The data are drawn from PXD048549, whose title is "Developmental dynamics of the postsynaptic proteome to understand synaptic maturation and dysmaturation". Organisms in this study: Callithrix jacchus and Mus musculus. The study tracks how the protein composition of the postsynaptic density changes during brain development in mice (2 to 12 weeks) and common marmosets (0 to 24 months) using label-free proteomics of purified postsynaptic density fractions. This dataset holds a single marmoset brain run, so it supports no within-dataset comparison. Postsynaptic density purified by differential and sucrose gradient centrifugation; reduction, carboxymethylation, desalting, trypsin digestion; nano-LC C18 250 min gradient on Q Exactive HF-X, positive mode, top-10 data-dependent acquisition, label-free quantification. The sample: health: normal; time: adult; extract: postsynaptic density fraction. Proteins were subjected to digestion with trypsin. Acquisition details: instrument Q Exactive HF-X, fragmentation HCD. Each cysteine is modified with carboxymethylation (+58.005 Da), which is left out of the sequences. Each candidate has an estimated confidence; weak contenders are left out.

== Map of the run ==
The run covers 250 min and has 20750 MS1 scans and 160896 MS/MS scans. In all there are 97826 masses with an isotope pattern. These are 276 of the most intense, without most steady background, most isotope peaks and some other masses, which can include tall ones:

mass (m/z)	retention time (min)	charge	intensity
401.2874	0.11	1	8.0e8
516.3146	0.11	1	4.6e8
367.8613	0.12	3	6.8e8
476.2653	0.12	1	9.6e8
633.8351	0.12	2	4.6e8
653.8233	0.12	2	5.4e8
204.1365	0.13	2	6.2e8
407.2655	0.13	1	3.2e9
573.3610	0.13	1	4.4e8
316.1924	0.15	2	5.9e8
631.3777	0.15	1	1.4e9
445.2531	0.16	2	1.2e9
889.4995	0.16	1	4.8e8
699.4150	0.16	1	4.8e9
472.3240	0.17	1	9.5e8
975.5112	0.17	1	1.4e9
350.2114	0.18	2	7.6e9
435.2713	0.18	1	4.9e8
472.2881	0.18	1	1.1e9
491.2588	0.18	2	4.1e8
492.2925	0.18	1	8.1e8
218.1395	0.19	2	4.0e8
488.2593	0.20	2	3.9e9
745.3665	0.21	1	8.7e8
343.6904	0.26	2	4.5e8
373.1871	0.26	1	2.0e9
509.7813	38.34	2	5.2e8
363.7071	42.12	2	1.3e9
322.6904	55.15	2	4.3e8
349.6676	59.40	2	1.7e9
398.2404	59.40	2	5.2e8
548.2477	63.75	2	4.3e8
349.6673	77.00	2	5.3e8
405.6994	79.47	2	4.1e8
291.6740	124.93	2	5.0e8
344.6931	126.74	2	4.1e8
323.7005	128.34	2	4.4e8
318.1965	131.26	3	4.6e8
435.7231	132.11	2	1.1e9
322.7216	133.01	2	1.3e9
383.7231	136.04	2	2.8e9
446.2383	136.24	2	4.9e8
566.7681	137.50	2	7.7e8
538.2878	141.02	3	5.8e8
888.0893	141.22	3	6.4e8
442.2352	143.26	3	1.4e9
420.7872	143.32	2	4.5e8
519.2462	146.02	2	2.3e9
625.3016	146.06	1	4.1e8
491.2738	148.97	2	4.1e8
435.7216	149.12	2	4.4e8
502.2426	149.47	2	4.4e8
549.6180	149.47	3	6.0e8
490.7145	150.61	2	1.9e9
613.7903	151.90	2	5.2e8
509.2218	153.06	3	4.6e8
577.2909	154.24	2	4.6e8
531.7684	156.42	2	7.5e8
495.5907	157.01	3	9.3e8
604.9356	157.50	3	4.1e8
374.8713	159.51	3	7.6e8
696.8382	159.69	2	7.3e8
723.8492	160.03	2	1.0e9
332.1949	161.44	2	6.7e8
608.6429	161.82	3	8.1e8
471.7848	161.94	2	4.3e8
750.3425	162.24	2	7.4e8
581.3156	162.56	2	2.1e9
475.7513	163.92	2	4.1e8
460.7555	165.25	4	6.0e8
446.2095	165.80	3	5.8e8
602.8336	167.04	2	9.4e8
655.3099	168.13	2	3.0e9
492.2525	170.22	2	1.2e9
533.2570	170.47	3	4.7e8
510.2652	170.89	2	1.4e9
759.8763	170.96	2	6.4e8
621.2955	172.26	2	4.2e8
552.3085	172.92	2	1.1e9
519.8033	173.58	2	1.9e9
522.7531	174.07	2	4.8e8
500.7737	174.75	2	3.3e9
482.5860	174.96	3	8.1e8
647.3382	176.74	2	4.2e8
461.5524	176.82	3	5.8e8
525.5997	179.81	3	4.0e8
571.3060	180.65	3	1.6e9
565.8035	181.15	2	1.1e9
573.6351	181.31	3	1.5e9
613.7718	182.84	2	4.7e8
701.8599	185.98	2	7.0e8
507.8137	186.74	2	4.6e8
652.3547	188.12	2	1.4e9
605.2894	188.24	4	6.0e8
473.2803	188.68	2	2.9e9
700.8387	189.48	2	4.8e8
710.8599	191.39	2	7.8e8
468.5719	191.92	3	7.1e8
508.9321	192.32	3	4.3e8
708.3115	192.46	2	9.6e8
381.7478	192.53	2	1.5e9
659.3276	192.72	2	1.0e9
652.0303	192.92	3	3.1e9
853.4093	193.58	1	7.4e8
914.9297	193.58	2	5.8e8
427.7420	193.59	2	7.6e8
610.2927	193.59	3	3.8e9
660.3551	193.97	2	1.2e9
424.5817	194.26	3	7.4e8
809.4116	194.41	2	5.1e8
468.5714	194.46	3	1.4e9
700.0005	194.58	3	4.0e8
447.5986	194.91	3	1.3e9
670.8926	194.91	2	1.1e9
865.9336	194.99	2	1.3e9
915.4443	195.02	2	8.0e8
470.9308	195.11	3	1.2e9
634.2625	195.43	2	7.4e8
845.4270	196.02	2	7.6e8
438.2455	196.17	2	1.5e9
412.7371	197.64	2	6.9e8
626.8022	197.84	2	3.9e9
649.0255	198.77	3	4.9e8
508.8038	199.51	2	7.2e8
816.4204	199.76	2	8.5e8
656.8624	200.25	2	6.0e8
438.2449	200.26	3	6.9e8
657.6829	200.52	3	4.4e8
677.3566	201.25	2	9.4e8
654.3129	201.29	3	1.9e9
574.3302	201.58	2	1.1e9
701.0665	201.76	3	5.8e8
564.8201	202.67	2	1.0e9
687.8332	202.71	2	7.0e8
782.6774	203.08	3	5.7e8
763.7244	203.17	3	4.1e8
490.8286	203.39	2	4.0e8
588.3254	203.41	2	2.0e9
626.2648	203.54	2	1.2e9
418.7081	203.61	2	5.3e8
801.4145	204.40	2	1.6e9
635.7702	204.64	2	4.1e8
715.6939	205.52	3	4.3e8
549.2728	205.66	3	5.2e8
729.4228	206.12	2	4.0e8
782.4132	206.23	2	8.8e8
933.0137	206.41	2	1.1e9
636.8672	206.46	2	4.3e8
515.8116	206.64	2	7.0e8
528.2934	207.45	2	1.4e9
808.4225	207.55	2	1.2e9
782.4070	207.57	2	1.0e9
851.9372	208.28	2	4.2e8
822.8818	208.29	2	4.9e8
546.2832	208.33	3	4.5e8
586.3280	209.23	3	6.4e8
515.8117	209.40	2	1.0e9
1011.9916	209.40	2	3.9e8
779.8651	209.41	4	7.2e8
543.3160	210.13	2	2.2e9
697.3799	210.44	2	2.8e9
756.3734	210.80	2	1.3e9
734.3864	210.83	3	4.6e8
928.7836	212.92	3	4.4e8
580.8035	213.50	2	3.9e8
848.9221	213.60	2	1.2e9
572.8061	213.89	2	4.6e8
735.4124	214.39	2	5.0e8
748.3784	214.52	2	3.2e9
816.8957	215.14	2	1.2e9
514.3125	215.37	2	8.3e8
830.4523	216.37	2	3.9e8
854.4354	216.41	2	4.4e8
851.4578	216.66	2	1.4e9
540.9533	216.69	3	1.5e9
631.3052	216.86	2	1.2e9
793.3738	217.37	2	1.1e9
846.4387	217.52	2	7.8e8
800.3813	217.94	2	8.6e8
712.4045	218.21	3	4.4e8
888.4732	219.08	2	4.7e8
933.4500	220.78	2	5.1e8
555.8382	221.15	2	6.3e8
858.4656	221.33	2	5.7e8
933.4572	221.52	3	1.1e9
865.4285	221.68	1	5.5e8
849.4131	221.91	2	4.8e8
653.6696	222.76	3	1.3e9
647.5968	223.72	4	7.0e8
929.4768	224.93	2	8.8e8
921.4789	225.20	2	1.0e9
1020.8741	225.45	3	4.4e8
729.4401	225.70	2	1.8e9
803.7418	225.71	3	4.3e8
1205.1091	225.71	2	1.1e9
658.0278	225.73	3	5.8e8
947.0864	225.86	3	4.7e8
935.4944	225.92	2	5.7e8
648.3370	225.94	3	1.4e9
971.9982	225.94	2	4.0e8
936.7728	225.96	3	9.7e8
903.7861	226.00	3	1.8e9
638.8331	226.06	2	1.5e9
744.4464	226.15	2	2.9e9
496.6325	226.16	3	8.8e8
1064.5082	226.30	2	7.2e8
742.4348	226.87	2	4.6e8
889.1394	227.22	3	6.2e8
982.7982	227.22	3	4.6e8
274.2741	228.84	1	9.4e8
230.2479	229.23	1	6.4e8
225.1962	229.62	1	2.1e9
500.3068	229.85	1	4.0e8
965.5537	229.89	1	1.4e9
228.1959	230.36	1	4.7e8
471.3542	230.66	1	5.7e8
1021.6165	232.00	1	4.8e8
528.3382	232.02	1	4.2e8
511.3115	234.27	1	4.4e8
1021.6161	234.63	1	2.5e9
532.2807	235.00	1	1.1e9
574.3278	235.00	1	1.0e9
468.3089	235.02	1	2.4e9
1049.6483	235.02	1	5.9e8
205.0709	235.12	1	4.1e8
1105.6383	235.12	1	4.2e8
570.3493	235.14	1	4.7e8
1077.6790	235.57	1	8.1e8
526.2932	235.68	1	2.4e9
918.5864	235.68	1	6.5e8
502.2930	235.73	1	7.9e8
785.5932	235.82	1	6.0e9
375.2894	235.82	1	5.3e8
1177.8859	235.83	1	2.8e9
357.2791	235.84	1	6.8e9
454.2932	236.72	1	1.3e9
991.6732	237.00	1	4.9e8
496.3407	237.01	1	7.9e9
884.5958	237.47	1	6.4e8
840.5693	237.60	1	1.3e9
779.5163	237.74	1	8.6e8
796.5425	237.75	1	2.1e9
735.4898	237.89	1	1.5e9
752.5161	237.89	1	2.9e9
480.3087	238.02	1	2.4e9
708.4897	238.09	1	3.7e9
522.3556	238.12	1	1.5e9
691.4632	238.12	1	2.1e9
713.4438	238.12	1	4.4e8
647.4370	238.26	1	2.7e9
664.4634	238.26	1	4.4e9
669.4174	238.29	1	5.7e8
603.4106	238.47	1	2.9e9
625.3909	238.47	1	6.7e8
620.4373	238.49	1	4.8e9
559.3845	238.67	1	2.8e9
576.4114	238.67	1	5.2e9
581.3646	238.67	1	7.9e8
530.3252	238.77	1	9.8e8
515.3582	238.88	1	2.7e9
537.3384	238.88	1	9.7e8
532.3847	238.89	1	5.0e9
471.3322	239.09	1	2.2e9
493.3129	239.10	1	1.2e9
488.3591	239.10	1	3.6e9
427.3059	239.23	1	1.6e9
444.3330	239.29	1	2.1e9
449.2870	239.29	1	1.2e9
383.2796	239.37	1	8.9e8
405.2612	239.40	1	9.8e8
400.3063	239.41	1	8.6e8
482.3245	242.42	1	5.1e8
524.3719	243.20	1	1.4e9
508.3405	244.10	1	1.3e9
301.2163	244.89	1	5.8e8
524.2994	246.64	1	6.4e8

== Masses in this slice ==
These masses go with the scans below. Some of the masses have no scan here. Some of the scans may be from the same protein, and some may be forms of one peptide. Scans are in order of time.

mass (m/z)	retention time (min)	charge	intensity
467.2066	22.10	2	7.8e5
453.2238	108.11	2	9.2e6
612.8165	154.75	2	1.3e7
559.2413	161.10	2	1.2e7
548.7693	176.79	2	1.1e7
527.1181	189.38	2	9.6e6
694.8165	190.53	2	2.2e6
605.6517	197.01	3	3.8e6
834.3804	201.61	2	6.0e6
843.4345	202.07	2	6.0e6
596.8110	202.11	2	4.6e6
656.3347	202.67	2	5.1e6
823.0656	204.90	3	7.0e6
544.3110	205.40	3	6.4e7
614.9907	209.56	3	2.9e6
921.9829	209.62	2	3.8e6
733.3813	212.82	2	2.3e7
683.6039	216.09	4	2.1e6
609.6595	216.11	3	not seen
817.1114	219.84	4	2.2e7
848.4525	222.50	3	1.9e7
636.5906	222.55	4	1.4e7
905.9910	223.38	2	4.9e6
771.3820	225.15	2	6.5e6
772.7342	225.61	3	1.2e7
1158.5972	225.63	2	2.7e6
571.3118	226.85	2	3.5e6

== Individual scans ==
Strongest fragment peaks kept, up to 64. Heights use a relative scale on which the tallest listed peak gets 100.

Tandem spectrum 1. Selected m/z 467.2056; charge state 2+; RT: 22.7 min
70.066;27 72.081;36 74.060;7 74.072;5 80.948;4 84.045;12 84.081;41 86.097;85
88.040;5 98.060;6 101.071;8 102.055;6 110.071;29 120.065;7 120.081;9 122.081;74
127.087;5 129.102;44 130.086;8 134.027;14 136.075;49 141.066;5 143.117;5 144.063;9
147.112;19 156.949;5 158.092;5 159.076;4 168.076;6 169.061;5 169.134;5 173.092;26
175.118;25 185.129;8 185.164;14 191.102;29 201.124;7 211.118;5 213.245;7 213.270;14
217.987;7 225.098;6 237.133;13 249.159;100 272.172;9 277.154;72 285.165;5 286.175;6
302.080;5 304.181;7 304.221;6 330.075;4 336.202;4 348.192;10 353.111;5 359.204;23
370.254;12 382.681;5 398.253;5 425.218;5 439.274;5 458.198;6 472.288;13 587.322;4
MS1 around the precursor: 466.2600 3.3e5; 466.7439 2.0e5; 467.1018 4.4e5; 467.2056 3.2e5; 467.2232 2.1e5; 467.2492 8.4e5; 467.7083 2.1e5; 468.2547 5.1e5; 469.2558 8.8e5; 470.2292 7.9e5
Ranking:
1. QGCDISPR, probability 90%
What each peak is: imm P = 70.066, imm Q-NH3 = 84.045, imm L/I = 86.097, imm D = 88.040, a_1 = 101.071, a_2 = 158.092, b_2-H2O = 168.076, b_2-NH3 = 169.061, y_1 = 175.118, y_2 = 272.172, b_3-NH3 = 330.075, y_3 = 359.204, parent-H2O++ = 458.198, y_4 = 472.288

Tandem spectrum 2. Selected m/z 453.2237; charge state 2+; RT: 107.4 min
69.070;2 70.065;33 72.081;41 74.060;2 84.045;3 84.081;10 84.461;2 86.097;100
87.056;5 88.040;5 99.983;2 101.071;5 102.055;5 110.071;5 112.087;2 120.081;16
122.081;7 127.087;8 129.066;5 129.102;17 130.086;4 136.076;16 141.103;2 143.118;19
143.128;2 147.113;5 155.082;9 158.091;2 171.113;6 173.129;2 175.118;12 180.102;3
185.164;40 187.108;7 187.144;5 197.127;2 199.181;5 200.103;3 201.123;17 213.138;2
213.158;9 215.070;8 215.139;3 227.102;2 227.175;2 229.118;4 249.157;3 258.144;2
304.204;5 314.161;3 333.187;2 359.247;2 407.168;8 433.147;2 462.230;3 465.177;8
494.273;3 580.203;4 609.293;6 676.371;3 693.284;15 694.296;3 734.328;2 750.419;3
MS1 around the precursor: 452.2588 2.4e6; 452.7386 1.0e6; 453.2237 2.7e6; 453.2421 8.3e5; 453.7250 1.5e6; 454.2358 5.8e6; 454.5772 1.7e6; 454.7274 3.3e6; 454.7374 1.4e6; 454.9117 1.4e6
Ranking:
1. VILDCER, probability 85%
What each peak is: imm V = 72.081, imm E-H2O = 84.045, imm L/I = 86.097, imm D = 88.040, imm E = 102.055, imm R-NH3 = 112.087, y_1-NH3 = 158.091, y_1 = 175.118, a_2 = 185.164, internal IL-CO = 199.181, internal LD-CO = 201.123, b_2 = 213.158, internal IL = 227.175, internal LD = 229.118, y_3 = 465.177, y_4 = 580.203, y_5 = 693.284

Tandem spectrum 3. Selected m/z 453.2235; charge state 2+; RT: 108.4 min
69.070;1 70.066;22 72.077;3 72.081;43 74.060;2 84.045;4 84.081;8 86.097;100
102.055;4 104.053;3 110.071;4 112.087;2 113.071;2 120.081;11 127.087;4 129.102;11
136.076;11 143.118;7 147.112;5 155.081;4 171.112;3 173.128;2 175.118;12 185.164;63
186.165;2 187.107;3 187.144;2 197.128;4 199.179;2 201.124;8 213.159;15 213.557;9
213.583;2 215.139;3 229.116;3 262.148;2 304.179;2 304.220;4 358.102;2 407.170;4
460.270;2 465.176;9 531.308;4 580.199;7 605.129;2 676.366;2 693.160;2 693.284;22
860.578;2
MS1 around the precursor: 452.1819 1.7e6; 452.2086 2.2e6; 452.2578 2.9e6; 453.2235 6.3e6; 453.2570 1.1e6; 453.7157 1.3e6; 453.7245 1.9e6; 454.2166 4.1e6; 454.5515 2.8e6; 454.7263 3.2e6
Same precursor as scan 2. Recurring here: that scan's b_2, y_1, y_3, y_4 and y_5.
Ranking:
1. VILDCER, probability 95%
What each peak is: imm V = 72.081, imm E-H2O = 84.045, imm L/I = 86.097, imm E = 102.055, imm R-NH3 = 112.087, y_1 = 175.118, a_2 = 185.164, internal LD-CO = 201.124, b_2 = 213.159, internal LD = 229.116, y_3 = 465.176, y_4 = 580.199, y_5 = 693.284

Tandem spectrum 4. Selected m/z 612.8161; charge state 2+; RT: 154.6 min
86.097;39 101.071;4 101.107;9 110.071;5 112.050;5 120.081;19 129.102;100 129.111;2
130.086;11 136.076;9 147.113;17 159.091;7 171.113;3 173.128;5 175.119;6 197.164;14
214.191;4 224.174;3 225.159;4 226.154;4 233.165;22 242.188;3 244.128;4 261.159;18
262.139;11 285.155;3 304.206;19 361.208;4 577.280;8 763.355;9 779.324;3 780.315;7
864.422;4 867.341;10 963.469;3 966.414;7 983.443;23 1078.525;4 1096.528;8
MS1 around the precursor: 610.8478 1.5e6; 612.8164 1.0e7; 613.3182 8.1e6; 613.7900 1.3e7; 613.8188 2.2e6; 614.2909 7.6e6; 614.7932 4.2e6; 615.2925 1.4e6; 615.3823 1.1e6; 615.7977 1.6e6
Ranking:
1. KIGYWSEVDK, probability 99%
What each peak is: imm L/I = 86.097, a_1 = 101.107, y_1-H2O = 129.102, y_1-NH3 = 130.086, imm Y = 136.076, y_1 = 147.113, imm W = 159.091, internal IG = 171.113, a_2 = 214.191, b_2-H2O = 224.174, b_2-NH3 = 225.159, b_2 = 242.188, y_2-H2O = 244.128, y_2 = 262.139, y_3 = 361.208, y_5 = 577.280, y_6 = 763.355, b_7 = 864.422, y_8-NH3 = 966.414, y_8 = 983.443, b_9 = 1078.525, y_9 = 1096.528

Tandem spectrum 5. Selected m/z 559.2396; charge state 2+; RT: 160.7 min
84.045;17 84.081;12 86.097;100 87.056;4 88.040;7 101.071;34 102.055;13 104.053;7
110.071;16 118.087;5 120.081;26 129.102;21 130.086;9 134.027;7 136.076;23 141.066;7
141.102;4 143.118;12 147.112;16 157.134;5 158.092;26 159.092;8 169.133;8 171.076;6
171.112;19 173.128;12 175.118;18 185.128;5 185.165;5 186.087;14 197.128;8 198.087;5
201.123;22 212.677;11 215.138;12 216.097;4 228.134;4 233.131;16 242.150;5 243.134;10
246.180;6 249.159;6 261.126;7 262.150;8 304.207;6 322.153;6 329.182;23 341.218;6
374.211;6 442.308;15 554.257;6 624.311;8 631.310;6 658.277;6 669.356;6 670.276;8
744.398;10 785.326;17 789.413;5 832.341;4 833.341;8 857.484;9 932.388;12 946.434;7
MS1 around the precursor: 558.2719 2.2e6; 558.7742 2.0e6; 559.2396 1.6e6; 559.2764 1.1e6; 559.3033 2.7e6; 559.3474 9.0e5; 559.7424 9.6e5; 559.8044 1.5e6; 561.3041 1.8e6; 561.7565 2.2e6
Ranking:
1. NAFCSQFSR, probability 85%
What each peak is: imm Q-NH3 = 84.045, a_1 = 87.056, imm Q = 101.071, imm F = 120.081, a_2 = 158.092, y_1 = 175.118, b_2 = 186.087, y_2 = 262.150, y_5 = 624.311, y_6 = 785.326, y_7 = 932.388

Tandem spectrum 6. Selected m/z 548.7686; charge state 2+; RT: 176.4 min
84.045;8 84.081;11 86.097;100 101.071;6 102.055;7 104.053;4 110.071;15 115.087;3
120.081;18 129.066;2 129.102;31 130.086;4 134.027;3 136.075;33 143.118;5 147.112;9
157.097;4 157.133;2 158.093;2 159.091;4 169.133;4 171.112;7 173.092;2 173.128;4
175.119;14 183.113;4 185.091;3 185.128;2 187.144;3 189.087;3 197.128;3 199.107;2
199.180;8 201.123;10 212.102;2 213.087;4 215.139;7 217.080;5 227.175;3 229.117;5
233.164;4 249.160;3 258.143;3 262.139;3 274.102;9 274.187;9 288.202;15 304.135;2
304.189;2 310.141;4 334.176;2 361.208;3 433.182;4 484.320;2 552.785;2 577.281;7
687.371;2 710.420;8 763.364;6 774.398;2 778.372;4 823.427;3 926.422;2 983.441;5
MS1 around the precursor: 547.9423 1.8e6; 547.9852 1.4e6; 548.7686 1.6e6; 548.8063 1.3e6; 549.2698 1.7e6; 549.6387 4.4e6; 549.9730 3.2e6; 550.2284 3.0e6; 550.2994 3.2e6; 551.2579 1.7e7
Against scan 4, this peptide measures about 128.10 Da lighter. Shared peaks include scan 4's y_1, y_2, y_3, y_5, y_6 and y_8.
Ranking:
1. IGYWSEVDK, probability 99%
What each peak is: imm E-H2O = 84.045, imm K-NH3 = 84.081, imm L/I = 86.097, imm E = 102.055, y_1-H2O = 129.102, y_1-NH3 = 130.086, imm Y = 136.075, a_2 = 143.118, y_1 = 147.112, imm W = 159.091, b_2 = 171.112, internal SE-CO = 189.087, internal EV-CO = 201.123, internal SE = 217.080, internal EV = 229.117, y_2 = 262.139, b_3 = 334.176, y_3 = 361.208, y_5 = 577.281, y_6 = 763.364, y_7 = 926.422, y_8 = 983.441

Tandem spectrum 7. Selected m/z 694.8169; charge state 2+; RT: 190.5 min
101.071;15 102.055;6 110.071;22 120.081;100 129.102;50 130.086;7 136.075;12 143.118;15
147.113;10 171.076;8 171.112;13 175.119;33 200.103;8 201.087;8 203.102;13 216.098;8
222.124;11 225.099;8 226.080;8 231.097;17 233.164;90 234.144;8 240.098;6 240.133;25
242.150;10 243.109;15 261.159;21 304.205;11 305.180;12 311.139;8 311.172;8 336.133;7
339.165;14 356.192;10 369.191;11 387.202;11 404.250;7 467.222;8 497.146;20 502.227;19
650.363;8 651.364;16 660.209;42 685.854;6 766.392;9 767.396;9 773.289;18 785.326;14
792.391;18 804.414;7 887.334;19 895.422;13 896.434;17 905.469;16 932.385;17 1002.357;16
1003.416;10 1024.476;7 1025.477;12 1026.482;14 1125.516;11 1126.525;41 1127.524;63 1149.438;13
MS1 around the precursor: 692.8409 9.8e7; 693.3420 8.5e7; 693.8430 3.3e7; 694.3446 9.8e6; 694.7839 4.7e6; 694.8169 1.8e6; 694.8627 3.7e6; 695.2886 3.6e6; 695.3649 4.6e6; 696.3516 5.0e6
Relative to scan 5, this peptide measures about 271.15 Da heavier. Shared peaks include scan 5's y_1, y_6 and y_7.
Ranking:
1. AVTNAFCSQFSR, probability 65%
What each peak is: imm Q = 101.071, imm F = 120.081, a_2 = 143.118, b_2 = 171.112, y_1 = 175.119, y_8++ = 502.227, y_6 = 785.326, y_7 = 932.385, y_8 = 1003.416

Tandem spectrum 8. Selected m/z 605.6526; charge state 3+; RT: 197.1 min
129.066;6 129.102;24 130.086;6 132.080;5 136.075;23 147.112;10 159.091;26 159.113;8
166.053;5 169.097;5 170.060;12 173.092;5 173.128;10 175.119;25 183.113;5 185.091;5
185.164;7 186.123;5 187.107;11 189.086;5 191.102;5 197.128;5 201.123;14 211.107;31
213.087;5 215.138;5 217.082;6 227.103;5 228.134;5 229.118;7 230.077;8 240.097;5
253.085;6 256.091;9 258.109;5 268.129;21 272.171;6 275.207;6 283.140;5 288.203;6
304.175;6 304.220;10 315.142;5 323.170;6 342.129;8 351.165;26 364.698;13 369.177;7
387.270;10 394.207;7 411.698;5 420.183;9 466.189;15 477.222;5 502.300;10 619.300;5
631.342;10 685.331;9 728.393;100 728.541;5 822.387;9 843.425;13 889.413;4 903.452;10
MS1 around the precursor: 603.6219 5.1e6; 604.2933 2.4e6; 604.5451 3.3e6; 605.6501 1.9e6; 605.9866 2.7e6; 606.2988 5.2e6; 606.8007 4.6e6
Ranking:
1. WQVTAINVGNINN[Deamidated]DKK, probability 35%
2. WQVTAINVGNIN[Deamidated]NDKK, probability 35%
Localization is not certain.
What each peak is for the leading candidate: y_1-H2O = 129.102, y_1-NH3 = 130.086, y_1 = 147.112, imm W = 159.091, y_3-NH3++ = 187.107, y_2 = 275.207, b_2 = 315.142, y_5 = 619.300, y_8 = 903.452

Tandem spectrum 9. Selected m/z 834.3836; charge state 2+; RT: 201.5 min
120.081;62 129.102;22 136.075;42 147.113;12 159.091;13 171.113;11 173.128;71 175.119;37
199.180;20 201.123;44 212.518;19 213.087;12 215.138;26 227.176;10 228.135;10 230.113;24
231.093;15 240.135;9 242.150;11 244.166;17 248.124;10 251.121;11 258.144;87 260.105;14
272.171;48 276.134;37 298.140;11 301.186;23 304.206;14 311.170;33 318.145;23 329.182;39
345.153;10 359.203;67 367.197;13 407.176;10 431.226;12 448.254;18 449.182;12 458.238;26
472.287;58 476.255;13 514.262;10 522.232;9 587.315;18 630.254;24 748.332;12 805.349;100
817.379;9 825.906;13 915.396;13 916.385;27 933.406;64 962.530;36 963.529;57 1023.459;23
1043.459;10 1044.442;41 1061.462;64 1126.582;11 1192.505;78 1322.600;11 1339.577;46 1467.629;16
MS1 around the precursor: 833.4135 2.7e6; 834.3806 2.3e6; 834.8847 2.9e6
Relative to scan 1, this peptide measures about 734.36 Da heavier. Recurring here: scan 1's y_1, y_2, y_3 and y_4.
Ranking:
1. SLGAFMQQGCDISPR, probability 99%
What each peak is: imm F = 120.081, internal LG = 171.113, a_2 = 173.128, y_1 = 175.119, b_2 = 201.123, b_3-H2O = 240.135, internal LGA = 242.150, b_3 = 258.144, internal MQ = 260.105, y_2 = 272.171, internal GAF = 276.134, a_4 = 301.186, b_4-H2O = 311.170, b_4 = 329.182, y_3 = 359.203, internal FMQ = 407.176, b_5-H2O = 458.238, y_4 = 472.287, y_9-H2O++ = 522.232, y_5 = 587.315, y_6 = 748.332, y_7 = 805.349, y_8-H2O = 915.396, y_8-NH3 = 916.385, y_8 = 933.406, y_9-H2O = 1043.459, y_9-NH3 = 1044.442, y_9 = 1061.462, y_10 = 1192.505, y_11 = 1339.577, y_13 = 1467.629

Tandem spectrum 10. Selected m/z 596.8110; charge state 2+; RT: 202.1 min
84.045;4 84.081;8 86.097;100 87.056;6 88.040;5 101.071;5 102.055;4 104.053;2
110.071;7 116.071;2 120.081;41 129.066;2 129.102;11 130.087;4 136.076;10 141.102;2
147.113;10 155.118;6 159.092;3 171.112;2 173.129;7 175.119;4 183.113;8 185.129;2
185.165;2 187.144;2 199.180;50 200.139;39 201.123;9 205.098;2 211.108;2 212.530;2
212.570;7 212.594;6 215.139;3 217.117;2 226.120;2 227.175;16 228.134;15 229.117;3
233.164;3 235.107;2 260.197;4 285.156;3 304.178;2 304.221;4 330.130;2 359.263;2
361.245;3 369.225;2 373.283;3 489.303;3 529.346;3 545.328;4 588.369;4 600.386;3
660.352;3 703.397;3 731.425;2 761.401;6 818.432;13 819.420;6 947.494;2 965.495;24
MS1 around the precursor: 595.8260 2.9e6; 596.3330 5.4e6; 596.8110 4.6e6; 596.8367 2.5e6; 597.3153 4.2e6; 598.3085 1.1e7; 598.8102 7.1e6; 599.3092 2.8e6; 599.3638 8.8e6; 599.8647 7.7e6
Ranking:
1. NLGFTDGDLLK, probability 99%
What each peak is: imm K-NH3 = 84.081, imm L/I = 86.097, a_1 = 87.056, imm D = 88.040, imm F = 120.081, y_1-H2O = 129.102, y_1-NH3 = 130.087, y_1 = 147.113, internal LG = 171.112, internal LL-CO = 199.180, a_2 = 200.139, internal DL-CO = 201.123, internal GF = 205.098, b_2-NH3 = 211.108, internal LL = 227.175, b_2 = 228.134, internal DL = 229.117, y_2 = 260.197, b_3 = 285.156, y_3 = 373.283, y_5 = 545.328, y_6 = 660.352, y_7 = 761.401, y_9-H2O = 947.494, y_9 = 965.495

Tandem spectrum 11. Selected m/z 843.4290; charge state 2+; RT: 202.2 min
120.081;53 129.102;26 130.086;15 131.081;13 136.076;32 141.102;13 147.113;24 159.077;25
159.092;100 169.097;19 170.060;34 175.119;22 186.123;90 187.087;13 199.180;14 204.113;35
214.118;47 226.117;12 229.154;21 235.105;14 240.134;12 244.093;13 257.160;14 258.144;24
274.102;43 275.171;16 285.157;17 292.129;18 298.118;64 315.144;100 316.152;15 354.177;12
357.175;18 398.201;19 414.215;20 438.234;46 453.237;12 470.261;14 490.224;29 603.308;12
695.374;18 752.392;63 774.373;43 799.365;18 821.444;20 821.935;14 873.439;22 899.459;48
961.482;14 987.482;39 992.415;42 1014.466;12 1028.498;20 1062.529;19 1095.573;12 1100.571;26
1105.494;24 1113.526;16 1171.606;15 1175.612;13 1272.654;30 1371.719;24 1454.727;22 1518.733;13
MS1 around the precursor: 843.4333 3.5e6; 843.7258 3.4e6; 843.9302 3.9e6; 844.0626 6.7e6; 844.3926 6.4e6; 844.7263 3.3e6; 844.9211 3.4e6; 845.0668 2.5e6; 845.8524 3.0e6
Ranking:
1. WQVTAINVGNINNDK, probability 90%
What each peak is: y_1-H2O = 129.102, y_1-NH3 = 130.086, y_1 = 147.113, imm W = 159.092, internal GNI = 285.157, b_2-NH3 = 298.118, b_2 = 315.144, b_3 = 414.215, y_4 = 490.224, y_5 = 603.308, y_7 = 774.373, y_8 = 873.439, y_9 = 987.482, y_10 = 1100.571, y_11 = 1171.606, y_12 = 1272.654, y_13 = 1371.719

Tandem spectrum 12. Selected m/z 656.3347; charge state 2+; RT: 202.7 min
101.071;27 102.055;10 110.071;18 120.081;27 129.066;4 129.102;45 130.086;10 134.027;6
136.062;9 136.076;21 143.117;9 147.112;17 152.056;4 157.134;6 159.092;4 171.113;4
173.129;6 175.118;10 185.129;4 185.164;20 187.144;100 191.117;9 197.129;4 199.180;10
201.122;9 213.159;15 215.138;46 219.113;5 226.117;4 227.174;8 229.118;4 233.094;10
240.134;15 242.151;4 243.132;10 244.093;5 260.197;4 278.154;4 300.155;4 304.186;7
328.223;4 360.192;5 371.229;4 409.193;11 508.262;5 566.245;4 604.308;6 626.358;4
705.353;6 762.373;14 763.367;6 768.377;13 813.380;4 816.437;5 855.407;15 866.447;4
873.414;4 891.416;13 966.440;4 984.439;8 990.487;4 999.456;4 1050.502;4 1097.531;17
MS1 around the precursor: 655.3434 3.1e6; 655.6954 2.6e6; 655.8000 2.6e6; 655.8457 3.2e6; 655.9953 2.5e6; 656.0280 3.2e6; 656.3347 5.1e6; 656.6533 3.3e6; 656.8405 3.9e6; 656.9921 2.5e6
Ranking:
1. TILESPYVMMK, probability 99%
What each peak is: imm E = 102.055, y_1-H2O = 129.102, y_1-NH3 = 130.086, imm Y = 136.076, y_1 = 147.112, a_2 = 187.144, b_2-H2O = 197.129, b_2 = 215.138, y_2 = 278.154, b_3 = 328.223, internal PYV = 360.192, y_3 = 409.193, y_4 = 508.262, y_6 = 768.377, y_7 = 855.407, y_8-H2O = 966.440, y_9 = 1097.531

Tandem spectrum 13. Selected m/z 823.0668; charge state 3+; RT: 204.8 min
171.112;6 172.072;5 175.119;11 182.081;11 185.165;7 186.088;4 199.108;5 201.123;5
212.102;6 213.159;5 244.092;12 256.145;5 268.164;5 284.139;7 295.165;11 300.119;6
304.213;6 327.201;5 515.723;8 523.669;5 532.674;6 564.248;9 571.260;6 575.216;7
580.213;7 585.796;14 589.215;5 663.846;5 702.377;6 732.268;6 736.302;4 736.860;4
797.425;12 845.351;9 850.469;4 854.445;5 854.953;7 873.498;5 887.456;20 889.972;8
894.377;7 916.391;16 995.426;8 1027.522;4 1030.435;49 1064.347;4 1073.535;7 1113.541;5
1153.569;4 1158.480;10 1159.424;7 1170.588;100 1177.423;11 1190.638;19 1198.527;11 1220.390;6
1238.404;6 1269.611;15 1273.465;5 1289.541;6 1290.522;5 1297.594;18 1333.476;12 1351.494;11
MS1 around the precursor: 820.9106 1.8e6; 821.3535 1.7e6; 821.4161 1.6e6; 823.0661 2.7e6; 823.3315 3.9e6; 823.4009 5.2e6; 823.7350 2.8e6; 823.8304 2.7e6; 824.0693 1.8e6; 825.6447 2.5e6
Ranking:
1. RGNAGDCLANPAVPWGQGVEIER, probability 99%
What each peak is: internal AV = 171.112, internal GN = 172.072, y_1 = 175.119, internal NA = 186.088, internal NP = 212.102, internal AGD = 244.092, internal PW-CO = 256.145, internal PAV = 268.164, internal PW = 284.139, b_10++ = 515.723, b_11++ = 564.248, b_6 = 571.260, y_10++ = 585.796, y_6 = 702.377, b_7 = 732.268, b_8 = 845.351, y_8 = 887.456, b_9 = 916.391, b_10 = 1030.435, y_9 = 1073.535, y_10-NH3 = 1153.569, y_10 = 1170.588, b_12 = 1198.527, b_13 = 1297.594

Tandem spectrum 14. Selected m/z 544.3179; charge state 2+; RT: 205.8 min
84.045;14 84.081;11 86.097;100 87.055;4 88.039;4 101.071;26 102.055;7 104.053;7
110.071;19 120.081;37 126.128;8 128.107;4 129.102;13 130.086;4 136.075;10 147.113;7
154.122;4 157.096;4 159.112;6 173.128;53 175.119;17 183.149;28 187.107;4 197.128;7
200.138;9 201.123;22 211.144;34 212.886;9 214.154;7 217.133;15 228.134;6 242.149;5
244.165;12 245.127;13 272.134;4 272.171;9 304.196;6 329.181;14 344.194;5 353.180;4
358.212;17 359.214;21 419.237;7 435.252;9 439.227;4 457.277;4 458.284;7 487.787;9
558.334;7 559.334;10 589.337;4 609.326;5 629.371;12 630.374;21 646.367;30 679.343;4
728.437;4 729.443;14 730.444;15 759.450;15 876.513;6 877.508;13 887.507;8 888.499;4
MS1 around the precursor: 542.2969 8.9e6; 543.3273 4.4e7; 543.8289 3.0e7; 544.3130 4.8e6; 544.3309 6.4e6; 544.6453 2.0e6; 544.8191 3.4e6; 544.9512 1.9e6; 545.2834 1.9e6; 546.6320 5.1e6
Ranking:
1. SIQIGGLFPR, probability 99%
What each peak is: imm Q-NH3 = 84.045, imm L/I = 86.097, imm Q = 101.071, imm F = 120.081, a_2 = 173.128, y_1 = 175.119, b_2 = 201.123, internal IGG = 228.134, y_2 = 272.171, b_3 = 329.181, internal LFP = 358.212, y_3 = 419.237, y_6 = 646.367, y_7 = 759.450, y_8 = 887.507

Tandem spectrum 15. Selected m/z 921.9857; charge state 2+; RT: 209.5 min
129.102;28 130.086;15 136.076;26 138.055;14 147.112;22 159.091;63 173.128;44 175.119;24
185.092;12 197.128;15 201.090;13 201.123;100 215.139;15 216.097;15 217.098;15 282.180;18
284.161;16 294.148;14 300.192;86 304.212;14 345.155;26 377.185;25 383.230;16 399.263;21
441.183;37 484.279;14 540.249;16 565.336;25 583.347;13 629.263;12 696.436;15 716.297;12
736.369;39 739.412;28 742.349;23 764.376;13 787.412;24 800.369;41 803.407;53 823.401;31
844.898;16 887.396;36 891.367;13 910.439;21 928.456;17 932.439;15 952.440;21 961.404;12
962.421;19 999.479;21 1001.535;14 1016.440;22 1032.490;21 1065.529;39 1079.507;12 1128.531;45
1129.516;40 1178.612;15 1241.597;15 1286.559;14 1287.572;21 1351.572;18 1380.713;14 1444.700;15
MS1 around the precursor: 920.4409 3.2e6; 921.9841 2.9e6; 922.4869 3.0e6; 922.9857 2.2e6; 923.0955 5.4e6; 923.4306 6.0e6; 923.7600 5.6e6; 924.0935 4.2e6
Ranking:
1. TVVVTTILESPYVM[Oxidation]M[Oxidation]K, probability 99%
What each peak is: y_1-H2O = 129.102, y_1-NH3 = 130.086, imm Y = 136.076, y_1 = 147.112, a_2 = 173.128, b_2 = 201.123, b_3-H2O = 282.180, y_2 = 294.148, b_3 = 300.192, y_3-CH4SO = 377.185, b_4 = 399.263, y_3 = 441.183, y_4 = 540.249, b_6-H2O = 583.347, b_7-H2O = 696.436, y_6-CH4SO = 736.369, y_6 = 800.369, y_7-CH4SO = 823.401, y_7 = 887.396, y_8-CH4SO = 952.440, y_8 = 1016.440, y_9-CH4SO = 1065.529, y_9 = 1129.516, y_10-CH4SO = 1178.612, y_12-CH4SO = 1380.713, y_12 = 1444.700

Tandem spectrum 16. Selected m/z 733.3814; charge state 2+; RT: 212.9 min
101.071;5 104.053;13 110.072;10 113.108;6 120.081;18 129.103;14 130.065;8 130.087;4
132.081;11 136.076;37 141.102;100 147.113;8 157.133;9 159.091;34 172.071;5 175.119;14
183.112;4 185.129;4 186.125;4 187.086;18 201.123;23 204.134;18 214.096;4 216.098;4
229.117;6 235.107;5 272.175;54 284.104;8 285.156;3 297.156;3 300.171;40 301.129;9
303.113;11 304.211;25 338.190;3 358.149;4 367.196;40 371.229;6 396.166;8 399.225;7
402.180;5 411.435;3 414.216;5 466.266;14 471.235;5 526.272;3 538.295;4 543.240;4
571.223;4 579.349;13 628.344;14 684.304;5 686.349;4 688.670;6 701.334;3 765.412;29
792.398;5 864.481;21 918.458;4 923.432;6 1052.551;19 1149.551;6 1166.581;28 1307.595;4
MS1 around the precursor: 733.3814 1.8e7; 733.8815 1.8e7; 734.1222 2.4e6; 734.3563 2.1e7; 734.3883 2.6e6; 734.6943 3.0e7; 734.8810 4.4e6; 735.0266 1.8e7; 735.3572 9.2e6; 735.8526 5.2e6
Ranking:
1. IWNGMVGELVYGK, probability 99%
What each peak is: imm M = 104.053, y_1-H2O = 129.103, y_1-NH3 = 130.087, imm Y = 136.076, y_1 = 147.113, imm W = 159.091, internal NG = 172.071, y_2-H2O = 186.125, y_2 = 204.134, a_2 = 272.175, b_2 = 300.171, internal WN = 301.129, internal NGM = 303.113, internal WNG = 358.149, y_3 = 367.196, internal VGEL = 399.225, internal NGMV = 402.180, b_3 = 414.216, y_4 = 466.266, b_4 = 471.235, y_5 = 579.349, y_7 = 765.412, y_8 = 864.481, y_10 = 1052.551, y_11-NH3 = 1149.551, y_11 = 1166.581

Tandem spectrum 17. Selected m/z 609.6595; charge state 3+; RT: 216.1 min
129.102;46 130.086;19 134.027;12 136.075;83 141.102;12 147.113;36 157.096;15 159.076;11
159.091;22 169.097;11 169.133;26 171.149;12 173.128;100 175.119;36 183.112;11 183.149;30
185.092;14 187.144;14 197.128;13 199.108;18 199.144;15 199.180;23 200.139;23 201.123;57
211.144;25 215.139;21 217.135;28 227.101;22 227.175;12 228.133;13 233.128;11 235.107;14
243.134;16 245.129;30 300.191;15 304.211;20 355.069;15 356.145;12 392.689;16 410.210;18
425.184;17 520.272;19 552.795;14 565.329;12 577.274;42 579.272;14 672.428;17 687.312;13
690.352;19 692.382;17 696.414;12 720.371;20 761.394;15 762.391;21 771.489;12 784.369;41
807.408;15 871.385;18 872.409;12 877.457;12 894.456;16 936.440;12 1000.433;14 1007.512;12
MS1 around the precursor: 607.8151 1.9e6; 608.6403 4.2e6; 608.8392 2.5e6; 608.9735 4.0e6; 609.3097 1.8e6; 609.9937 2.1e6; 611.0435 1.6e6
Ranking:
1. TVVVTTILESPYVM[Oxidation]MK, probability 50%
2. TVVVTTILESPYVMM[Oxidation]K, probability 40%
Localization is not certain.
What each peak is for the leading candidate: y_1-H2O = 129.102, y_1-NH3 = 130.086, imm Y = 136.075, y_1 = 147.113, a_2 = 173.128, b_2-H2O = 183.112, b_2 = 201.123, b_3 = 300.191, y_6++ = 392.689, y_3 = 425.184, y_5 = 687.312, y_6-CH4SO = 720.371, y_6 = 784.369, y_7-CH4SO = 807.408, y_8-CH4SO = 936.440, y_8 = 1000.433

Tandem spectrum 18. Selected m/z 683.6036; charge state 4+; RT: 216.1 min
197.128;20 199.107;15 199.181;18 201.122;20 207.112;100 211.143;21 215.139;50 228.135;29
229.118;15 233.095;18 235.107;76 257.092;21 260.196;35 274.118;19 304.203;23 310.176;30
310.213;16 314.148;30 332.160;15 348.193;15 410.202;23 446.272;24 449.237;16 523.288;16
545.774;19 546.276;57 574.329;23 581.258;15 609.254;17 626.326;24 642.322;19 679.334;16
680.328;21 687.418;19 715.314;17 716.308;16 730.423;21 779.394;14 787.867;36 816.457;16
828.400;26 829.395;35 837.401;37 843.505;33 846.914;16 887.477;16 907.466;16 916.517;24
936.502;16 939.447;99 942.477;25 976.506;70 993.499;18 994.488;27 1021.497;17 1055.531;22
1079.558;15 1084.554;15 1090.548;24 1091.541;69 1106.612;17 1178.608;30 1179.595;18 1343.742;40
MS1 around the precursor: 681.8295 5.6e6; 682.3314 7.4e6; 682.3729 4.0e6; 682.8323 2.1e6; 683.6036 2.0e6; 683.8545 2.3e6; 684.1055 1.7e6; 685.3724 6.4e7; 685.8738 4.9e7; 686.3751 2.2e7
Ranking:
1. SFITPSFPTDGTHPFVIQMRPDLK, probability 90%
What each peak is: a_2 = 207.112, b_2 = 235.107, y_2 = 260.196, internal PSF-H2O = 314.148, internal PSF = 332.160, b_3 = 348.193, b_4 = 449.237, y_7 = 887.477, y_17++ = 976.506, y_19-H2O++ = 1084.554, y_11 = 1343.742

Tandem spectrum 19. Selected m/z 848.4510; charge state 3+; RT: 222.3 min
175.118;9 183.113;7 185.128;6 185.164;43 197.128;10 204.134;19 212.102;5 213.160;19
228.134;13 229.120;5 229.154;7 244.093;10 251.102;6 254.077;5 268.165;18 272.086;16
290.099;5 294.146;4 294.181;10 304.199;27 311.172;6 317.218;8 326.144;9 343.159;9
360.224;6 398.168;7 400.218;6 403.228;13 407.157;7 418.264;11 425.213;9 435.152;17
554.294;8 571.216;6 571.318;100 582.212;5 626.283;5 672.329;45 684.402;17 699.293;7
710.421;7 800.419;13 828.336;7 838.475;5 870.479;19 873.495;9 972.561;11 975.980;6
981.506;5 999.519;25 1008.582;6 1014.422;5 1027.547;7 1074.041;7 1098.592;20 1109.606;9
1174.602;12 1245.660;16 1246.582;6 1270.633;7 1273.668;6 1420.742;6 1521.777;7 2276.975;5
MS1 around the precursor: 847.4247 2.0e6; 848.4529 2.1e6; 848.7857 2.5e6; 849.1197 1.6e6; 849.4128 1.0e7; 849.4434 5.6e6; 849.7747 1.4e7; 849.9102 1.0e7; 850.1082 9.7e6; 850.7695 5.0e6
Ranking:
1. VILDCERDKVNDIVDQVITIGK, probability 90%
What each peak is: a_2 = 185.164, y_2 = 204.134, b_2 = 213.160, y_3 = 317.218, internal NDI = 343.159, y_4 = 418.264, b_11++ = 672.329, y_8 = 873.495, y_9 = 972.561

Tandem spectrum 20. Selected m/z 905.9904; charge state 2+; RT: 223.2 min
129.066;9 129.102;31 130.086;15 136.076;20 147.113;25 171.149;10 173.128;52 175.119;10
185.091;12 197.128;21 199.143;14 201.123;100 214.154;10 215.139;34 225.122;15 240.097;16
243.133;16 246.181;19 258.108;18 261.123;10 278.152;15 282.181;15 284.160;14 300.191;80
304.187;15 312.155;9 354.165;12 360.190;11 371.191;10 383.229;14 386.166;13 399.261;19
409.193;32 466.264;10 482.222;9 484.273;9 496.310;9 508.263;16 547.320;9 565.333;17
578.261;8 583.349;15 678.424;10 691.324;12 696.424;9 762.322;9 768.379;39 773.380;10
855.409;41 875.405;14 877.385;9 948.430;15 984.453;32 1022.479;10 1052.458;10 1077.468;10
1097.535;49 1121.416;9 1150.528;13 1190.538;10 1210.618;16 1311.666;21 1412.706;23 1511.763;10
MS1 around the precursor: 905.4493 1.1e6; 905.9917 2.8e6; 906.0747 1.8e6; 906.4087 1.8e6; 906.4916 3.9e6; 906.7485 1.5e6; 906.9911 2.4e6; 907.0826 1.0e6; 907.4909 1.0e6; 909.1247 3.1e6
Compared with scan 15, the neutral mass is about 31.99 Da lighter. Shared peaks include scan 15's b_2, b_3, b_4 and y_1. Shifted by that mass: scan 15's y_3 to 409.193, y_4 to 508.263, y_6 to 768.379, y_7 to 855.409, y_8 to 984.453.
Ranking:
1. TVVVTTILESPYVMMK, probability 99%
What each peak is: y_1-H2O = 129.102, y_1-NH3 = 130.086, imm Y = 136.076, y_1 = 147.113, internal VV-CO = 171.149, a_2 = 173.128, internal SP = 185.091, internal TI-H2O = 197.128, internal VV = 199.143, b_2 = 201.123, internal TI = 215.139, internal LE-H2O = 225.122, internal LE = 243.133, y_2-NH3 = 261.123, y_2 = 278.152, b_3-H2O = 282.181, b_3 = 300.191, internal PYV = 360.190, b_4 = 399.261, y_3 = 409.193, y_4 = 508.263, b_6-H2O = 583.349, b_7-H2O = 696.424, y_6 = 768.379, y_7 = 855.409, y_8 = 984.453, y_9 = 1097.535, y_10 = 1210.618, y_11 = 1311.666, y_12 = 1412.706

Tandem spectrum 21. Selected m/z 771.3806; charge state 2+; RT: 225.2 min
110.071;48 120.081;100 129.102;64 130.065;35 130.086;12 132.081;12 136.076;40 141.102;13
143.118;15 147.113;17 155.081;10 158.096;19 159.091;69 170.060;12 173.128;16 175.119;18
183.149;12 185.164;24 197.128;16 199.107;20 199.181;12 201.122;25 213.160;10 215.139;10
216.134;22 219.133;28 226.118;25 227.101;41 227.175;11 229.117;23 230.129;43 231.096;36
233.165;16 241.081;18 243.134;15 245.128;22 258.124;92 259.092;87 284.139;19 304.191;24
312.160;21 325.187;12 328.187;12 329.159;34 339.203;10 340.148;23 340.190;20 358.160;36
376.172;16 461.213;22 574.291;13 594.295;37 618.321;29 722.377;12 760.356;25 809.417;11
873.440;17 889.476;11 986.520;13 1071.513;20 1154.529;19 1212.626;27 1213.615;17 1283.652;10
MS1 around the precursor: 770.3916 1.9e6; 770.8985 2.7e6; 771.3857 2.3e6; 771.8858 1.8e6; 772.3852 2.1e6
Ranking:
1. EEVIDFSKPFMSL, probability 99%
What each peak is: imm F = 120.081, y_2-H2O = 201.122, y_2 = 219.133, a_2 = 231.096, b_2-H2O = 241.081, b_2 = 259.092, internal VID = 328.187, b_3-H2O = 340.148, b_3 = 358.160, y_5 = 594.295, y_6 = 722.377, y_7 = 809.417, y_9 = 1071.513, y_11 = 1283.652

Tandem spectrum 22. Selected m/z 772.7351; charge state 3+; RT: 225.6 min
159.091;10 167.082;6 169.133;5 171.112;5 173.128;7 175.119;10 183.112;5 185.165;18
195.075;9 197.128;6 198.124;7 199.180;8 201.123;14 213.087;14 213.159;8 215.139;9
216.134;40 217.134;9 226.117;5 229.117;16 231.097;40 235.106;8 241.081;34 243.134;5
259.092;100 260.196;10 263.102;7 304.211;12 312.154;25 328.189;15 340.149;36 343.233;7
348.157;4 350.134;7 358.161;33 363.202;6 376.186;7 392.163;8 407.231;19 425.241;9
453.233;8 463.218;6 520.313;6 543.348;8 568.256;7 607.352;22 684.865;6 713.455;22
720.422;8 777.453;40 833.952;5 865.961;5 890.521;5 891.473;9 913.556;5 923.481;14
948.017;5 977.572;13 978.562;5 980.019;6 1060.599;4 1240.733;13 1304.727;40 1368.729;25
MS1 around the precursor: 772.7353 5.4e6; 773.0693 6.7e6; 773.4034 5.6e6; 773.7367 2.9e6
Relative to scan 21, the neutral mass is about 774.44 Da heavier. Recurring here: that scan's b_2 and b_3. Moved by the same mass: scan 21's y_5 to 1368.729 (y_12 here).
Ranking:
1. EEVIDFSKPFM[Oxidation]SLGISIM[Oxidation]IK, probability 99%
What each peak is: internal LG = 171.112, internal SL-CO = 173.128, internal SL-H2O = 183.112, internal VI-CO = 185.165, internal SK-H2O = 198.124, internal SL = 201.123, internal VI = 213.159, internal SK = 216.134, internal EV = 229.117, a_2 = 231.097, internal FS = 235.106, b_2-H2O = 241.081, b_2 = 259.092, y_2 = 260.196, internal DF = 263.102, internal VID = 328.189, b_3-H2O = 340.149, y_3-CH4SO = 343.233, internal M[Oxidation]SL = 348.157, internal DFS = 350.134, b_3 = 358.161, internal FSK = 363.202, internal IDF = 376.186, internal PFM[Oxidation] = 392.163, y_3 = 407.231, b_4-H2O = 453.233, internal IDFS = 463.218, y_4 = 520.313, y_5-CH4SO = 543.348, b_5-H2O = 568.256, y_5 = 607.352, y_12++ = 684.865, y_7-CH4SO = 713.455, y_6 = 720.422, y_7 = 777.453, y_15++ = 865.961, y_16-CH4SO++ = 891.473, y_16++ = 923.481, y_17-CH4SO++ = 948.017, y_9 = 977.572, y_17++ = 980.019, y_10-CH4SO = 1060.599, y_12-CH4SO = 1304.727, y_12 = 1368.729

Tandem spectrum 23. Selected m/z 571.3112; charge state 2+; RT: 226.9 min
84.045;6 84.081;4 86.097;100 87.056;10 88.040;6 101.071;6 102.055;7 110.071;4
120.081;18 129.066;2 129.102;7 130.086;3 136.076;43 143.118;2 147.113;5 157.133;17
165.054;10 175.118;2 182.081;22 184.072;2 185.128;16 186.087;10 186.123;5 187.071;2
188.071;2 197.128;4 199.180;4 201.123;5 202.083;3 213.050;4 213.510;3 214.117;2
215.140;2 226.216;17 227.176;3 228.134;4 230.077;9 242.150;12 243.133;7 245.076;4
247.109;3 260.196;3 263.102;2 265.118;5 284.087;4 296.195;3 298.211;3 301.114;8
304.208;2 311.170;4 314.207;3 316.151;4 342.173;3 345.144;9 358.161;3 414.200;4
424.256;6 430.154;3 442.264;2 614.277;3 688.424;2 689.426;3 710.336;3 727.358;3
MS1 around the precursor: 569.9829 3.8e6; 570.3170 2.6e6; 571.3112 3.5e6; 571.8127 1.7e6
Ranking:
1. GALLSLIEYY, probability 60%
What each peak is: imm E-H2O = 84.045, imm L/I = 86.097, a_2 = 101.071, imm E = 102.055, b_2 = 129.066, imm Y = 136.076, internal AL-CO = 157.133, y_1 = 182.081, internal AL = 185.128, internal LL-CO = 199.180, internal LS = 201.123, internal IE-CO = 215.140, internal LL = 227.176, b_3 = 242.150, internal IE = 243.133, internal LLS-H2O = 296.195, internal ALL = 298.211, internal LLS = 314.207, y_2 = 345.144, b_5-H2O = 424.256, b_5 = 442.264

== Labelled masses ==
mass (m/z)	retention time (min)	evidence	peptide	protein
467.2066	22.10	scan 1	QGCDISPR	Gria2 (or a close relative)
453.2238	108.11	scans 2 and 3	VILDCER	Gria2
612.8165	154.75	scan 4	KIGYWSEVDK	Gria2
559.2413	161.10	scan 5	NAFCSQFSR	Gria2 (or a close relative)
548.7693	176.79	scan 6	IGYWSEVDK	Gria2
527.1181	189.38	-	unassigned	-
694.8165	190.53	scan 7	AVTNAFCSQFSR (uncertain)	Gria2, if the peptide is right
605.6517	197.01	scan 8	WQVTAINVGNINN[Deamidated]DKK (only a guess)	Gria2, if the peptide is right
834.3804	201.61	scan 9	SLGAFMQQGCDISPR	Gria2 (or a close relative)
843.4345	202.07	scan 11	WQVTAINVGNINNDK	Gria2
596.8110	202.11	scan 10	NLGFTDGDLLK	Gria2
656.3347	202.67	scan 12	TILESPYVMMK	Gria2
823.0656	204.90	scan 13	RGNAGDCLANPAVPWGQGVEIER	Gria2
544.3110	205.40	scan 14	SIQIGGLFPR	Gria2
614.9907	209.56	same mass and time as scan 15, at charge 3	TVVVTTILESPYVM[Oxidation]M[Oxidation]K	Gria2
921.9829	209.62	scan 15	TVVVTTILESPYVM[Oxidation]M[Oxidation]K	Gria2
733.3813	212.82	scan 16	IWNGMVGELVYGK	Gria2 (or a close relative)
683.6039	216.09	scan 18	SFITPSFPTDGTHPFVIQMRPDLK	Gria2
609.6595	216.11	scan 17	TVVVTTILESPYVM[Oxidation]MK (site uncertain)	Gria2
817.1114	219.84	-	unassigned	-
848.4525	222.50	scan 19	VILDCERDKVNDIVDQVITIGK	Gria2
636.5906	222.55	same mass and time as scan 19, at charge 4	VILDCERDKVNDIVDQVITIGK	Gria2
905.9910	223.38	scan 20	TVVVTTILESPYVMMK	Gria2
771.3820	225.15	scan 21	EEVIDFSKPFMSL	Gria2 (or a close relative)
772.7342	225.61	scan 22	EEVIDFSKPFM[Oxidation]SLGISIM[Oxidation]IK	Gria2 (or a close relative)
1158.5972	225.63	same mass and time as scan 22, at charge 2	EEVIDFSKPFM[Oxidation]SLGISIM[Oxidation]IK	Gria2 (or a close relative)
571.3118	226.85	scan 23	GALLSLIEYY (uncertain)	Gria2, if the peptide is right

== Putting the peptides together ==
- Scans 1, 2, 3, 4, 5, 6, 9, 10, 11, 12, 13, 14, 15, 16, 17, 18, 19, 20, 21 and 22: 17 peptides of Glutamate receptor 2 (Gria2, P23819, Mus musculus). These scans cover residues 26-35, 75-83, 110-133, 173-187, 207-228, 239-249, 324-346, 385-394, 415-430, 480-492, 507-526 and 601-615 of its 883 residues. 6 of the peptides could also come from a close relative. Scans 7, 8 and 23 may belong here too.